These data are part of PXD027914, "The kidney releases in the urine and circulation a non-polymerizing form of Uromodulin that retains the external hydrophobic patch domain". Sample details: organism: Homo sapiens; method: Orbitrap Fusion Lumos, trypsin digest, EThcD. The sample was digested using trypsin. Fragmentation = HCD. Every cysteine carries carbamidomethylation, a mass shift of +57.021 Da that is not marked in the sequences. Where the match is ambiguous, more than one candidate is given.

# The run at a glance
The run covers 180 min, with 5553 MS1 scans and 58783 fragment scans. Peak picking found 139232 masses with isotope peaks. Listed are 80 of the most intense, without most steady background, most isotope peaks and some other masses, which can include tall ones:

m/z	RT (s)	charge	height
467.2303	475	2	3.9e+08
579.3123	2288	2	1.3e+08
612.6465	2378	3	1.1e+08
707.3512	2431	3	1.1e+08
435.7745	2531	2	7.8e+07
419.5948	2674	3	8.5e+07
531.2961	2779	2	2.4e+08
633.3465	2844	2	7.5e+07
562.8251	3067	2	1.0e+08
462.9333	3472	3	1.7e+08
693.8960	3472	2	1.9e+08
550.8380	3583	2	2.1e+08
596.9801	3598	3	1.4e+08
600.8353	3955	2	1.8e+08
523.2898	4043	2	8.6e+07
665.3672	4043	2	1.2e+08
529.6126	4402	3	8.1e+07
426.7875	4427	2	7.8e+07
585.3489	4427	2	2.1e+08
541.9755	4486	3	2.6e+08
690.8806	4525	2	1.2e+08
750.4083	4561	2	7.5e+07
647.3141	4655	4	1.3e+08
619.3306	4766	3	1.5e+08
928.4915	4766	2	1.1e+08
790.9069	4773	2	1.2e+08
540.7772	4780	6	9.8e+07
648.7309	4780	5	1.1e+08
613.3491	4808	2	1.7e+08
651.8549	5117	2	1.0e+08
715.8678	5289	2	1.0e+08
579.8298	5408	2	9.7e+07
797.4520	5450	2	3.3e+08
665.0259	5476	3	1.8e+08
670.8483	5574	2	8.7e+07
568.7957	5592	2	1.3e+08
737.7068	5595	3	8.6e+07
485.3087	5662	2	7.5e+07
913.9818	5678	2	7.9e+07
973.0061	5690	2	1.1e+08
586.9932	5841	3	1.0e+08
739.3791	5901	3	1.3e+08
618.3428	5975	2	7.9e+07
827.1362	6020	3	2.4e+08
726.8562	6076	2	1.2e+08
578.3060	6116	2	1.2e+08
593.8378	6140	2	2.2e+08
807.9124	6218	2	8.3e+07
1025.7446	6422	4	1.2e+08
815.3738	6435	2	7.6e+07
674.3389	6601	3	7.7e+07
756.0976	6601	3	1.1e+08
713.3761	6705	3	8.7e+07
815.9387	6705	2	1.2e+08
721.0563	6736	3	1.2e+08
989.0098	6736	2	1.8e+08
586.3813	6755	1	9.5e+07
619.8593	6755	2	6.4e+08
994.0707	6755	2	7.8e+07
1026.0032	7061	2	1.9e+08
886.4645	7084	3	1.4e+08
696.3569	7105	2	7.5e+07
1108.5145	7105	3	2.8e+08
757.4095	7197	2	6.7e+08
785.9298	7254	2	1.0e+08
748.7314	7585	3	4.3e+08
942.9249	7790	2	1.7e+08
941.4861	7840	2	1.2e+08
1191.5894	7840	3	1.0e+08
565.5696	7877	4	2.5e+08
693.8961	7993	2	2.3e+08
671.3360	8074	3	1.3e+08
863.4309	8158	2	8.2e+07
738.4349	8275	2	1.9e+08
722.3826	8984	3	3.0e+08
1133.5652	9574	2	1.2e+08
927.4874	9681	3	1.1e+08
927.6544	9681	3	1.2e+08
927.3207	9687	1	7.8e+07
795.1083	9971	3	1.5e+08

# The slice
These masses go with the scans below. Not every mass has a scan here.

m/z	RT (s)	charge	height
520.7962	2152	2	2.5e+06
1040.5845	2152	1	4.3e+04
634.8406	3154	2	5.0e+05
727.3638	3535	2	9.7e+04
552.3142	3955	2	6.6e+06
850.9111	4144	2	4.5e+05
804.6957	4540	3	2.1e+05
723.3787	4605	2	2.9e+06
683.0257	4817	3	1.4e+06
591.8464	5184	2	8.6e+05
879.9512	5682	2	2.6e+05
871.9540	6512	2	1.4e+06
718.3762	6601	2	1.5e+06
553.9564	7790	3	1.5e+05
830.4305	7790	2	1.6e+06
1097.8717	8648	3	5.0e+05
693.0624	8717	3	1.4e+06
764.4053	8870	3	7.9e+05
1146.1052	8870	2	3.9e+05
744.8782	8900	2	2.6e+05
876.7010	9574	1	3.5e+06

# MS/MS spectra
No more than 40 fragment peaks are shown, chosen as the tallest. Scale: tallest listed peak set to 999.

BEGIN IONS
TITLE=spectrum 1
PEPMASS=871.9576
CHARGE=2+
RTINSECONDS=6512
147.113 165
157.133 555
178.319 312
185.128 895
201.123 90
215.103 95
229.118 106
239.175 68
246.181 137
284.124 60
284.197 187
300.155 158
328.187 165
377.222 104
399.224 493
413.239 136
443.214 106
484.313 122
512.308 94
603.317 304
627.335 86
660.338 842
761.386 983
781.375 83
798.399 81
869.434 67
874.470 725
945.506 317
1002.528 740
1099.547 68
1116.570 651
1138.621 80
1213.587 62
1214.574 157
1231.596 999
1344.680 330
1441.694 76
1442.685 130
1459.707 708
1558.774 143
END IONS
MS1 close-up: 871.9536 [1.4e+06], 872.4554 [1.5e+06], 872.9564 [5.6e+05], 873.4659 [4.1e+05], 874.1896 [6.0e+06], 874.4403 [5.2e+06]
Shortlist:
* ALVDLDNGALTGPEMVK, probability 99%
Matched peaks: {"147.113": "y1", "157.133": "a2", "185.128": "b2", "201.123": "internal DL-CO", "215.103": "internal VD", "229.118": "internal DL", "246.181": "y2", "284.124": "internal GPE", "284.197": "b3", "328.187": "internal LVD", "377.222": "y3", "399.224": "b4", "443.214": "internal VDLD", "484.313": "a5", "512.308": "b5", "603.317": "y5", "627.335": "b6", "660.338": "y6", "761.386": "y7", "781.375": "b8-NH3", "798.399": "b8", "869.434": "b9", "874.470": "y8", "945.506": "y9", "1002.528": "y10", "1099.547": "y11-NH3", "1116.570": "y11", "1213.587": "y12-H2O", "1214.574": "y12-NH3", "1231.596": "y12", "1344.680": "y13", "1441.694": "y14-H2O", "1442.685": "y14-NH3", "1459.707": "y14", "1558.774": "y15"}

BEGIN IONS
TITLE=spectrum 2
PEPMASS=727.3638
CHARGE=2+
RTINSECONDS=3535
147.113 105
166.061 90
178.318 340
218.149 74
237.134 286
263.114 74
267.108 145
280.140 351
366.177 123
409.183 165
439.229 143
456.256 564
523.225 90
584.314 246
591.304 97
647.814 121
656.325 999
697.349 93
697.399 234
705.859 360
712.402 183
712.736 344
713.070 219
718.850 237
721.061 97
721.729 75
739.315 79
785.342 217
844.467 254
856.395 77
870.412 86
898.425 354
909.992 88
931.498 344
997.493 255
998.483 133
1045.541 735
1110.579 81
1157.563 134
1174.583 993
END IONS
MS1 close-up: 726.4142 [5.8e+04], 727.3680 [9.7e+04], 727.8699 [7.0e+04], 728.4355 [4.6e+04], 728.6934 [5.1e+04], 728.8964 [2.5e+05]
Shortlist:
* [+43.0058]-VHENSFLQPSPR, probability 85%
Matched peaks: {"267.108": "internal HE", "280.140": "b2", "409.183": "b3", "439.229": "y4-NH3", "456.256": "y4", "523.225": "b4", "584.314": "y5", "647.814": "y11-NH3++", "656.325": "y11++", "697.399": "y6", "718.850": "precursor-NH3++", "739.315": "b6-H2O", "844.467": "y7", "870.412": "b7", "931.498": "y8", "1045.541": "y9", "1157.563": "y10-NH3", "1174.583": "y10"}

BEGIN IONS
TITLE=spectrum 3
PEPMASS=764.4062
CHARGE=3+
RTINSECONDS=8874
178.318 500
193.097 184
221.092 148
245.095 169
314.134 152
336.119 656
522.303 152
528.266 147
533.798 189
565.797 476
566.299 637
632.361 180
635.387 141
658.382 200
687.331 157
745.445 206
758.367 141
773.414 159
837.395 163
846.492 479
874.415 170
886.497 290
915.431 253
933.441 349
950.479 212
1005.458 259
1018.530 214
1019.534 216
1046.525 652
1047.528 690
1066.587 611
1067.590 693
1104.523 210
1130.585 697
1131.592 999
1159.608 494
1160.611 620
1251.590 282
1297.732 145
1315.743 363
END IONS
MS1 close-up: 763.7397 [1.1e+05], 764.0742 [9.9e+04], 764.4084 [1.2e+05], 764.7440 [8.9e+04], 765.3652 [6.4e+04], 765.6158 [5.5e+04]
Shortlist:
* GYDLPTDTLPGTTITLETALAK, probability 90%
Matched peaks: {"193.097": "a2", "221.092": "b2", "336.119": "b3", "522.303": "y10-NH3++", "632.361": "y6", "658.382": "y13++", "745.445": "y7", "846.492": "y8", "1297.732": "y13-H2O", "1315.743": "y13"}
Likely co-fragmented peptide: RFGLEGGESLIPM[+15.9949]LDELIQR, 3+, precursor 763.74. Ions: y6 773.414, y7 886.497, b9 933.441, b10 1046.525, y9 1130.585, b11 1159.608

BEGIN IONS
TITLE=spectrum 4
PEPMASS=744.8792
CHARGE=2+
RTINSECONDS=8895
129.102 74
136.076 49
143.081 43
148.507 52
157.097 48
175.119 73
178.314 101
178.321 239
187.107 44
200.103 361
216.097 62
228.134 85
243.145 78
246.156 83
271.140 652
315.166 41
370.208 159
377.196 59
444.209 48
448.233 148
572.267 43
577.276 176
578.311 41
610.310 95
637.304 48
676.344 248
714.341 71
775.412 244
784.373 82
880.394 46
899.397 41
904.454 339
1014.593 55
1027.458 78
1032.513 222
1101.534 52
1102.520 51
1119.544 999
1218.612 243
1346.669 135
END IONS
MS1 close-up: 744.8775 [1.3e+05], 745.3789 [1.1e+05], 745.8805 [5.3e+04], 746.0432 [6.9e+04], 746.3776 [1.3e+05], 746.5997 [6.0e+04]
Shortlist:
* [+43.0058]-VGAVSQEVVEAMAR, probability 90%
Matched peaks: {"143.081": "b1", "175.119": "y1", "187.107": "internal VS", "200.103": "b2", "216.097": "internal SQ", "228.134": "internal GAV", "243.145": "a3", "246.156": "y2", "271.140": "b3", "315.166": "internal VSQ", "370.208": "b4", "377.196": "y3", "444.209": "internal VSQE", "448.233": "y4", "577.276": "y5", "676.344": "y6", "714.341": "b7", "775.412": "y7", "904.454": "y8", "1032.513": "y9", "1101.534": "y10-H2O", "1102.520": "y10-NH3", "1119.544": "y10", "1218.612": "y11", "1346.669": "y13"}

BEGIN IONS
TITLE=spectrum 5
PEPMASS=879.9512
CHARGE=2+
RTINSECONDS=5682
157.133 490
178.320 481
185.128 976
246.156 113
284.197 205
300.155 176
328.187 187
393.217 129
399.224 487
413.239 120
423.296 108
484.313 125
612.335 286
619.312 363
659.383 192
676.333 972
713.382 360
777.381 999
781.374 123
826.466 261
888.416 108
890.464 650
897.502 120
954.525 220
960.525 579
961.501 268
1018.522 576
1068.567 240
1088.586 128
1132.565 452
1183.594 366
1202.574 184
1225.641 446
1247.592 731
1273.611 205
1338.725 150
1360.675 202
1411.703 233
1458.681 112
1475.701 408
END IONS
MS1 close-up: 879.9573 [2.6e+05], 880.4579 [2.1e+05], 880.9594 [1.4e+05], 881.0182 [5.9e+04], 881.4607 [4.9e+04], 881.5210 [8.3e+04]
Against scan 1, this peptide measures about 15.99 Da heavier. Shared peaks include scan 1's b2, b3 and b4. Moved by the same mass: that scan's y3 to 393.217, y5 to 619.312, y6 to 676.333, y7 to 777.381, y8 to 890.464.
Shortlist:
* ALVDLDNGALTGPEM[+15.9949]VK, probability 99%
Matched peaks: {"157.133": "a2", "185.128": "b2", "284.197": "b3", "328.187": "internal LVD", "393.217": "y3", "399.224": "b4", "612.335": "y6-CH4SO", "619.312": "y5", "676.333": "y6", "713.382": "y7-CH4SO", "777.381": "y7", "781.374": "b8-NH3", "826.466": "y8-CH4SO", "890.464": "y8", "897.502": "y9-CH4SO", "954.525": "y10-CH4SO", "961.501": "y9", "1018.522": "y10", "1068.567": "y11-CH4SO", "1132.565": "y11", "1183.594": "y12-CH4SO", "1247.592": "y12", "1360.675": "y13", "1411.703": "y14-CH4SO", "1458.681": "y14-NH3", "1475.701": "y14"}

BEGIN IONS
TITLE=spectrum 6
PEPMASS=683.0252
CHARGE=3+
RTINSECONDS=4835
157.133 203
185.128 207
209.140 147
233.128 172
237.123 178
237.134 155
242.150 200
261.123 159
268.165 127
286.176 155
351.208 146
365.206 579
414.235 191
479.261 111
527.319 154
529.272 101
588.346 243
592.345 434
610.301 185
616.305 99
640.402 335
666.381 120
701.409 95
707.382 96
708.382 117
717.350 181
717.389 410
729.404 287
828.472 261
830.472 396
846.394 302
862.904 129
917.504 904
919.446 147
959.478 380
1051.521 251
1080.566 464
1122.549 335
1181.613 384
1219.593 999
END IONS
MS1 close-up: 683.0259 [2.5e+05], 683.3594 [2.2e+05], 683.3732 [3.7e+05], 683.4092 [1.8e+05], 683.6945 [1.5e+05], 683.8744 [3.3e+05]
Shortlist:
* HVIELHVPYLETSPQER, probability 99%
Matched peaks: {"209.140": "a2", "233.128": "internal PY-CO", "237.134": "b2", "261.123": "internal PY", "365.206": "b6++", "479.261": "b4", "529.272": "y4", "592.345": "b5", "610.301": "y10++", "616.305": "y5", "701.409": "a6", "707.382": "b12-H2O++", "717.350": "y6", "729.404": "b6", "828.472": "b7", "846.394": "y7", "959.478": "y8", "1122.549": "y9", "1219.593": "y10"}

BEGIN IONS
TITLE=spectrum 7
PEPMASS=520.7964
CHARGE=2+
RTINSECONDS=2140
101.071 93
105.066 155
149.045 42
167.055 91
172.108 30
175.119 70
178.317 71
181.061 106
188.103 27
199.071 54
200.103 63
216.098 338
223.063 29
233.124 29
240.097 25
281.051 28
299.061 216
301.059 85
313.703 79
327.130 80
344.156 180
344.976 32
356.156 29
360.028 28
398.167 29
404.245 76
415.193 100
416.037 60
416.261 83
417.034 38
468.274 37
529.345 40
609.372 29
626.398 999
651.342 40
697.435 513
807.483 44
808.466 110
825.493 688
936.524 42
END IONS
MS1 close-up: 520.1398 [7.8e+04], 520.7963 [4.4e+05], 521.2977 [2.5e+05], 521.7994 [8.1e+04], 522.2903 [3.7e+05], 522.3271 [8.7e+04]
Shortlist:
* SQQAPLGALR, probability 99%
Matched peaks: {"101.071": "imm. Q", "172.108": "internal QA-CO", "175.119": "y1", "188.103": "a2", "199.071": "b2-NH3", "200.103": "internal QA", "216.098": "b2", "313.703": "y6++", "327.130": "b3-NH3", "344.156": "b3", "398.167": "b4-NH3", "415.193": "b4", "416.261": "y4", "529.345": "y5", "609.372": "y6-NH3", "626.398": "y6", "697.435": "y7", "808.466": "y8-NH3", "825.493": "y8", "936.524": "y9-NH3"}

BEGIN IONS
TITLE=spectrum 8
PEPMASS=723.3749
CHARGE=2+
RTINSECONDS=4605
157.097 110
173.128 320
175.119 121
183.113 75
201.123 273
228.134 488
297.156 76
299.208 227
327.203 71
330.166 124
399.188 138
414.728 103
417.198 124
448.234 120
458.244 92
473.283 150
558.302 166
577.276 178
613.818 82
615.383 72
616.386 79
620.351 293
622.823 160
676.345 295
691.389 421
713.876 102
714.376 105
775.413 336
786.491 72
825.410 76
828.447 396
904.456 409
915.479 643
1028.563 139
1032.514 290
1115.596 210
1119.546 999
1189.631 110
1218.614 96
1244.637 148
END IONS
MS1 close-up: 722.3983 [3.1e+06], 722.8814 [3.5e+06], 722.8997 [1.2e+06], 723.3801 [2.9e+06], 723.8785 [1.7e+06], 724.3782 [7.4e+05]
Compared with scan 4, the neutral mass is about 43.01 Da lighter. Recurring here: that scan's y4, y5, y6, y7, y8, y9, y10 and y11. Moved by the same mass: scan 4's b2 to 157.097, b3 to 228.134, b4 to 327.203.
Shortlist:
* VGAVSQEVVEAMAR, probability 99%
Matched peaks: {"157.097": "b2", "175.119": "y1", "228.134": "b3", "299.208": "a4", "327.203": "b4", "448.234": "y4", "577.276": "y5", "676.345": "y6", "714.376": "precursor-H2O++", "775.413": "y7", "904.456": "y8", "1032.514": "y9", "1119.546": "y10", "1218.614": "y11"}
Likely co-fragmented peptide: SLESLSHAFGQIR, 2+, precursor 722.88. Ions: b2 201.123, b3 330.166, b4 417.198, y4 473.283, y5 620.351, y6 691.389, b8 825.410, y7 828.447, y8 915.479, y9 1028.563, y10 1115.596, y11 1244.637

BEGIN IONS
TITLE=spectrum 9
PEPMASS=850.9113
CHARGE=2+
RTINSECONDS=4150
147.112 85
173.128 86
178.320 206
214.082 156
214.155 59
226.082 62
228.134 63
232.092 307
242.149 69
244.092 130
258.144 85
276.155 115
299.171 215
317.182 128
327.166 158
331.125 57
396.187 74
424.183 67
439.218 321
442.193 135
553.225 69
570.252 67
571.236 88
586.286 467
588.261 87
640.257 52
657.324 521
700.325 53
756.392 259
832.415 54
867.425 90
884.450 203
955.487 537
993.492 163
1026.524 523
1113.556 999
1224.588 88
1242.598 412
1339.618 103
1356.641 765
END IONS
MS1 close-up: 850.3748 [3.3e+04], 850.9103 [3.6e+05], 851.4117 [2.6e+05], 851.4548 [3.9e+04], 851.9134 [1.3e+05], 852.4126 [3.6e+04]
Shortlist:
* SGSINESAAQVAFYEK, probability 99%
Matched peaks: {"147.112": "y1", "214.082": "b3-H2O", "226.082": "internal NE-H2O", "228.134": "internal IN", "232.092": "b3", "244.092": "internal NE", "258.144": "y2-H2O", "276.155": "y2", "299.171": "internal AQV", "327.166": "b4-H2O", "331.125": "internal NES", "439.218": "y3", "442.193": "b5-NH3", "570.252": "b6-H2O", "571.236": "b6-NH3", "586.286": "y4", "588.261": "b6", "657.324": "y5", "756.392": "y6", "867.425": "y7-NH3", "884.450": "y7", "955.487": "y8", "1026.524": "y9", "1113.556": "y10", "1224.588": "y11-H2O", "1242.598": "y11", "1339.618": "y12-NH3", "1356.641": "y12"}

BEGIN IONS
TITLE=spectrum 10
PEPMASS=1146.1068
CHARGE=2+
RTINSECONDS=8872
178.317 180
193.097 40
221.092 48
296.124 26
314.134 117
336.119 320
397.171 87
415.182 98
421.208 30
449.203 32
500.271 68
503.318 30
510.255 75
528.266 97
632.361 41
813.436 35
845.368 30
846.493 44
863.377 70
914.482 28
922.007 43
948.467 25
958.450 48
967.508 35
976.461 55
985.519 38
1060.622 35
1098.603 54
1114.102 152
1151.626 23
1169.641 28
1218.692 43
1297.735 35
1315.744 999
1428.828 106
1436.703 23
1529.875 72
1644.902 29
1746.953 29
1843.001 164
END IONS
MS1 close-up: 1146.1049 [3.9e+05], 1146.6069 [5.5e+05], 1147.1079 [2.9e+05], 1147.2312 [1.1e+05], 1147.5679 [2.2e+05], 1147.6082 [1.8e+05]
Same neutral mass as scan 3, at another charge and at about the same time. Recurring here: scan 3's b2, b3, y6, y8 and y13.
Shortlist:
* GYDLPTDTLPGTTITLETALAK, probability 99%
Matched peaks: {"193.097": "a2", "221.092": "b2", "296.124": "internal PTD-H2O", "314.134": "internal PTD", "336.119": "b3", "415.182": "internal PTDT", "421.208": "a4", "449.203": "b4", "503.318": "y5", "528.266": "internal PTDTL", "632.361": "y6", "845.368": "b8-H2O", "846.493": "y8", "863.377": "b8", "922.007": "y18++", "948.467": "a9", "958.450": "b9-H2O", "976.461": "b9", "1060.622": "y10", "1218.692": "y12", "1297.735": "y13-H2O", "1315.744": "y13", "1428.828": "y14", "1529.875": "y15", "1644.902": "y16", "1843.001": "y18"}

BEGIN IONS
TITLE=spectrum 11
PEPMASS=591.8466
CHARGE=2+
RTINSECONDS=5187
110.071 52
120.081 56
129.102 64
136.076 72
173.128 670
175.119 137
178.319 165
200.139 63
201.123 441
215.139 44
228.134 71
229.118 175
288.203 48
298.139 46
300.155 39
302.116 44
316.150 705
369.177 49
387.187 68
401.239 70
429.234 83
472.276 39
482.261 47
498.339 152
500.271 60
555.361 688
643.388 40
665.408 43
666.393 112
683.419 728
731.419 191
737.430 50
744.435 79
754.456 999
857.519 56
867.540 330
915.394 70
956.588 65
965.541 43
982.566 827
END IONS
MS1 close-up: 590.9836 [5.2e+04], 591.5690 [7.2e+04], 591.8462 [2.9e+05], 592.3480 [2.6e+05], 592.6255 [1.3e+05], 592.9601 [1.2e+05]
Shortlist:
* SLDLAQGPLLR, probability 99%
Matched peaks: {"173.128": "a2", "175.119": "y1", "201.123": "b2", "229.118": "internal LD", "288.203": "y2", "298.139": "b3-H2O", "300.155": "internal DLA", "316.150": "b3", "401.239": "a4", "429.234": "b4", "472.276": "a5", "482.261": "b5-H2O", "498.339": "y4", "500.271": "b5", "555.361": "y5", "666.393": "y6-NH3", "683.419": "y6", "737.430": "y7-NH3", "754.456": "y7", "867.540": "y8", "965.541": "y9-NH3", "982.566": "y9"}

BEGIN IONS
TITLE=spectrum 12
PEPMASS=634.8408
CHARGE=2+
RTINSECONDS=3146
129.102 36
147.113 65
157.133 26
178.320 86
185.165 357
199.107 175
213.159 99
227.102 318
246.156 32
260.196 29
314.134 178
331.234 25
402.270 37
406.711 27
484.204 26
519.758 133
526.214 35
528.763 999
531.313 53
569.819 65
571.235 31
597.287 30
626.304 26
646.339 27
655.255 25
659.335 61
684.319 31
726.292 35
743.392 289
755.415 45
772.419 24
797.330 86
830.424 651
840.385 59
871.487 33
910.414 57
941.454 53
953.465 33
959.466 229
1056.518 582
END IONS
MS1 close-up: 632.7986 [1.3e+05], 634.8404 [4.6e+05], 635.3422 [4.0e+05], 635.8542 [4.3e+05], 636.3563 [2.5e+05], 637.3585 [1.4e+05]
Shortlist:
* VIPESPDEAALK, probability 99%
Matched peaks: {"129.102": "y1-H2O", "147.113": "y1", "185.165": "a2", "199.107": "internal PE-CO", "213.159": "b2", "227.102": "internal PE", "260.196": "y2", "314.134": "internal PES", "331.234": "y3", "402.270": "y4", "406.711": "y8-H2O++", "484.204": "internal PDEAA", "519.758": "y10-H2O++", "526.214": "internal PESPD", "528.763": "y10++", "531.313": "y5", "597.287": "internal PDEAAL", "646.339": "y6", "655.255": "internal PESPDE", "743.392": "y7", "830.424": "y8", "941.454": "y9-H2O", "959.466": "y9", "1056.518": "y10"}

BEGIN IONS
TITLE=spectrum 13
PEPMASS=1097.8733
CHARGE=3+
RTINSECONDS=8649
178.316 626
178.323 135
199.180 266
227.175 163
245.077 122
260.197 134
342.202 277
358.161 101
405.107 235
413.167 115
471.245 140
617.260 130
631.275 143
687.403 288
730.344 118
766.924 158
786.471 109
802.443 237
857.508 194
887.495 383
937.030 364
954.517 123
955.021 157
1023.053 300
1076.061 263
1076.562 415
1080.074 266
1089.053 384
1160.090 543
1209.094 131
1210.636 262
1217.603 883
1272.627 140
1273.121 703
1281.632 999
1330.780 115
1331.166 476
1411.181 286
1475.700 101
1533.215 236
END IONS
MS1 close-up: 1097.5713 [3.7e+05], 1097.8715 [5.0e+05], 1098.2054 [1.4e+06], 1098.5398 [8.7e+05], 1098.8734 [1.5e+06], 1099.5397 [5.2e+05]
Shortlist:
* LLDECVQDCNGDVGLASDRFAVAVGQEILK, probability 99%
Matched peaks: {"199.180": "a2", "227.175": "b2", "245.077": "internal DE", "260.197": "y2", "342.202": "b3", "358.161": "internal LDE", "405.107": "internal DEC", "471.245": "b4", "631.275": "b5", "687.403": "y6", "730.344": "b6", "766.924": "y14++", "786.471": "y7", "802.443": "y15++", "857.508": "y8", "887.495": "y17++", "937.030": "y18++", "1023.053": "y20++", "1080.074": "y21++", "1160.090": "y22++", "1209.094": "y23-NH3++", "1217.603": "y23++", "1272.627": "y24-H2O++", "1273.121": "y24-NH3++", "1281.632": "y24++", "1330.780": "y12", "1331.166": "y25++", "1411.181": "y26++", "1475.700": "y27++", "1533.215": "y28++"}

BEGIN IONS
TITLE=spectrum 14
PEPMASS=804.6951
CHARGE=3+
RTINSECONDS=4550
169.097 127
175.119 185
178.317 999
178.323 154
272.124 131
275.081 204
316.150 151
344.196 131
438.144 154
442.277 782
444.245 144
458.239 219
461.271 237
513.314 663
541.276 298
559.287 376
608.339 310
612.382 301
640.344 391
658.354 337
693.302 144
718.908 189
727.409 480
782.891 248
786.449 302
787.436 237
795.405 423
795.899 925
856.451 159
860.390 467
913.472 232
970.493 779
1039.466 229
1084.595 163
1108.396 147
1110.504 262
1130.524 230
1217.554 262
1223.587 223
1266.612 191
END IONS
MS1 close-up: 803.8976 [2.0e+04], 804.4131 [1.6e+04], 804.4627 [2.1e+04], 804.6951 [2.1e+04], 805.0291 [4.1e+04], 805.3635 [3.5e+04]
Shortlist:
* AINCYAPAGYNSCGGEDVAPAVR, probability 99%
Matched peaks: {"175.119": "y1", "275.081": "internal CGG", "438.144": "internal NCY", "442.277": "y4", "513.314": "y5", "612.382": "y6", "693.302": "b6", "727.409": "y7", "856.451": "y8", "860.390": "y17++", "913.472": "y9", "970.493": "y10", "1130.524": "y11", "1217.554": "y12"}

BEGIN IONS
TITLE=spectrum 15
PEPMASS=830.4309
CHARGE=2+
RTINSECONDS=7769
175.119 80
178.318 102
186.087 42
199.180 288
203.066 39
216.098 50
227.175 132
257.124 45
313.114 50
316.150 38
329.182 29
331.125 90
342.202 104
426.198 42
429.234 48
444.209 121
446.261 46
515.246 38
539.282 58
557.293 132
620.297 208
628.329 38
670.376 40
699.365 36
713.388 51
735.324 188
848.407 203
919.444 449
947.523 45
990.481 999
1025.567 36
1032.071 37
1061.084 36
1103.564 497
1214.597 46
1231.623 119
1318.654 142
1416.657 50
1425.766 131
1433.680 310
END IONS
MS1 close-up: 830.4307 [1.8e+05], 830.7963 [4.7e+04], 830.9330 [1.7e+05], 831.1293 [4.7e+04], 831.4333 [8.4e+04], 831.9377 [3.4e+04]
Shortlist:
* LIDSQIAALDCWVR, probability 99%
Matched peaks: {"175.119": "y1", "199.180": "a2", "203.066": "internal DS", "216.098": "internal SQ", "227.175": "b2", "313.114": "internal DSQ-H2O", "316.150": "internal IDS", "329.182": "internal SQI", "331.125": "internal DSQ", "342.202": "b3", "429.234": "b4", "444.209": "internal IDSQ", "539.282": "b5-H2O", "557.293": "b5", "620.297": "y4", "670.376": "b6", "735.324": "y5", "848.407": "y6", "919.444": "y7", "990.481": "y8", "1103.564": "y9", "1214.597": "y10-NH3", "1231.623": "y10", "1318.654": "y11", "1416.657": "y12-NH3", "1433.680": "y12"}

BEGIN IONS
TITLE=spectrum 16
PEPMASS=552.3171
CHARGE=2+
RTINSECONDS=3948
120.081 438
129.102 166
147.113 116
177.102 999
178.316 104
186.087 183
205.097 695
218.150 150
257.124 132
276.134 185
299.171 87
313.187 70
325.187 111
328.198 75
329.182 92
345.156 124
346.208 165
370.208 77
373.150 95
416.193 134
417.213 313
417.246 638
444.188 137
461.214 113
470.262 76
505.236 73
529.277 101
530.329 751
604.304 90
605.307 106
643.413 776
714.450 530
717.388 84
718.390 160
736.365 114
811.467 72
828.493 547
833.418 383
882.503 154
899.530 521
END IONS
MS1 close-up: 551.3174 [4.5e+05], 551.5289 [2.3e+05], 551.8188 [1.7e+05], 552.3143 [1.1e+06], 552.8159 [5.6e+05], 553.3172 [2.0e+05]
Shortlist:
* GFANALIAQAK, probability 75%
* GFANALLAQAK, probability 25%
These differ only by I and L, which have the same mass.
Matched peaks (top candidate): {"120.081": "imm. F", "129.102": "y1-H2O", "147.113": "y1", "177.102": "a2", "186.087": "internal AN", "205.097": "b2", "218.150": "y2", "257.124": "internal ANA", "276.134": "b3", "299.171": "internal NAL", "313.187": "internal IAQ", "328.198": "y3-H2O", "329.182": "y3-NH3", "346.208": "y3", "370.208": "internal ANAL", "373.150": "b4-NH3", "417.246": "y4", "444.188": "b5-NH3", "461.214": "b5", "530.329": "y5", "643.413": "y6", "714.450": "y7", "811.467": "y8-NH3", "828.493": "y8", "882.503": "y9-NH3", "899.530": "y9"}

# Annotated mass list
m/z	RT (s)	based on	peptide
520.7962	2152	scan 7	SQQAPLGALR
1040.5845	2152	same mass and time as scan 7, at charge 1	SQQAPLGALR
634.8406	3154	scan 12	VIPESPDEAALK
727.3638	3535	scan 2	[+43.0058]-VHENSFLQPSPR
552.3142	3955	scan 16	GFANALIAQAK (I or L uncertain)
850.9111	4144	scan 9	SGSINESAAQVAFYEK
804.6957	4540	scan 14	AINCYAPAGYNSCGGEDVAPAVR
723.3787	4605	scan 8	VGAVSQEVVEAMAR
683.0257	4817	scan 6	HVIELHVPYLETSPQER
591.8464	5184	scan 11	SLDLAQGPLLR
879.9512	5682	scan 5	ALVDLDNGALTGPEM[+15.9949]VK
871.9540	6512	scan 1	ALVDLDNGALTGPEMVK
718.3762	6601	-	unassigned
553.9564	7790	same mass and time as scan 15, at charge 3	LIDSQIAALDCWVR
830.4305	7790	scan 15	LIDSQIAALDCWVR
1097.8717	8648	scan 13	LLDECVQDCNGDVGLASDRFAVAVGQEILK
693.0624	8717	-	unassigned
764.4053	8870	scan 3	GYDLPTDTLPGTTITLETALAK
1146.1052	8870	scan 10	GYDLPTDTLPGTTITLETALAK
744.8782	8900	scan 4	[+43.0058]-VGAVSQEVVEAMAR
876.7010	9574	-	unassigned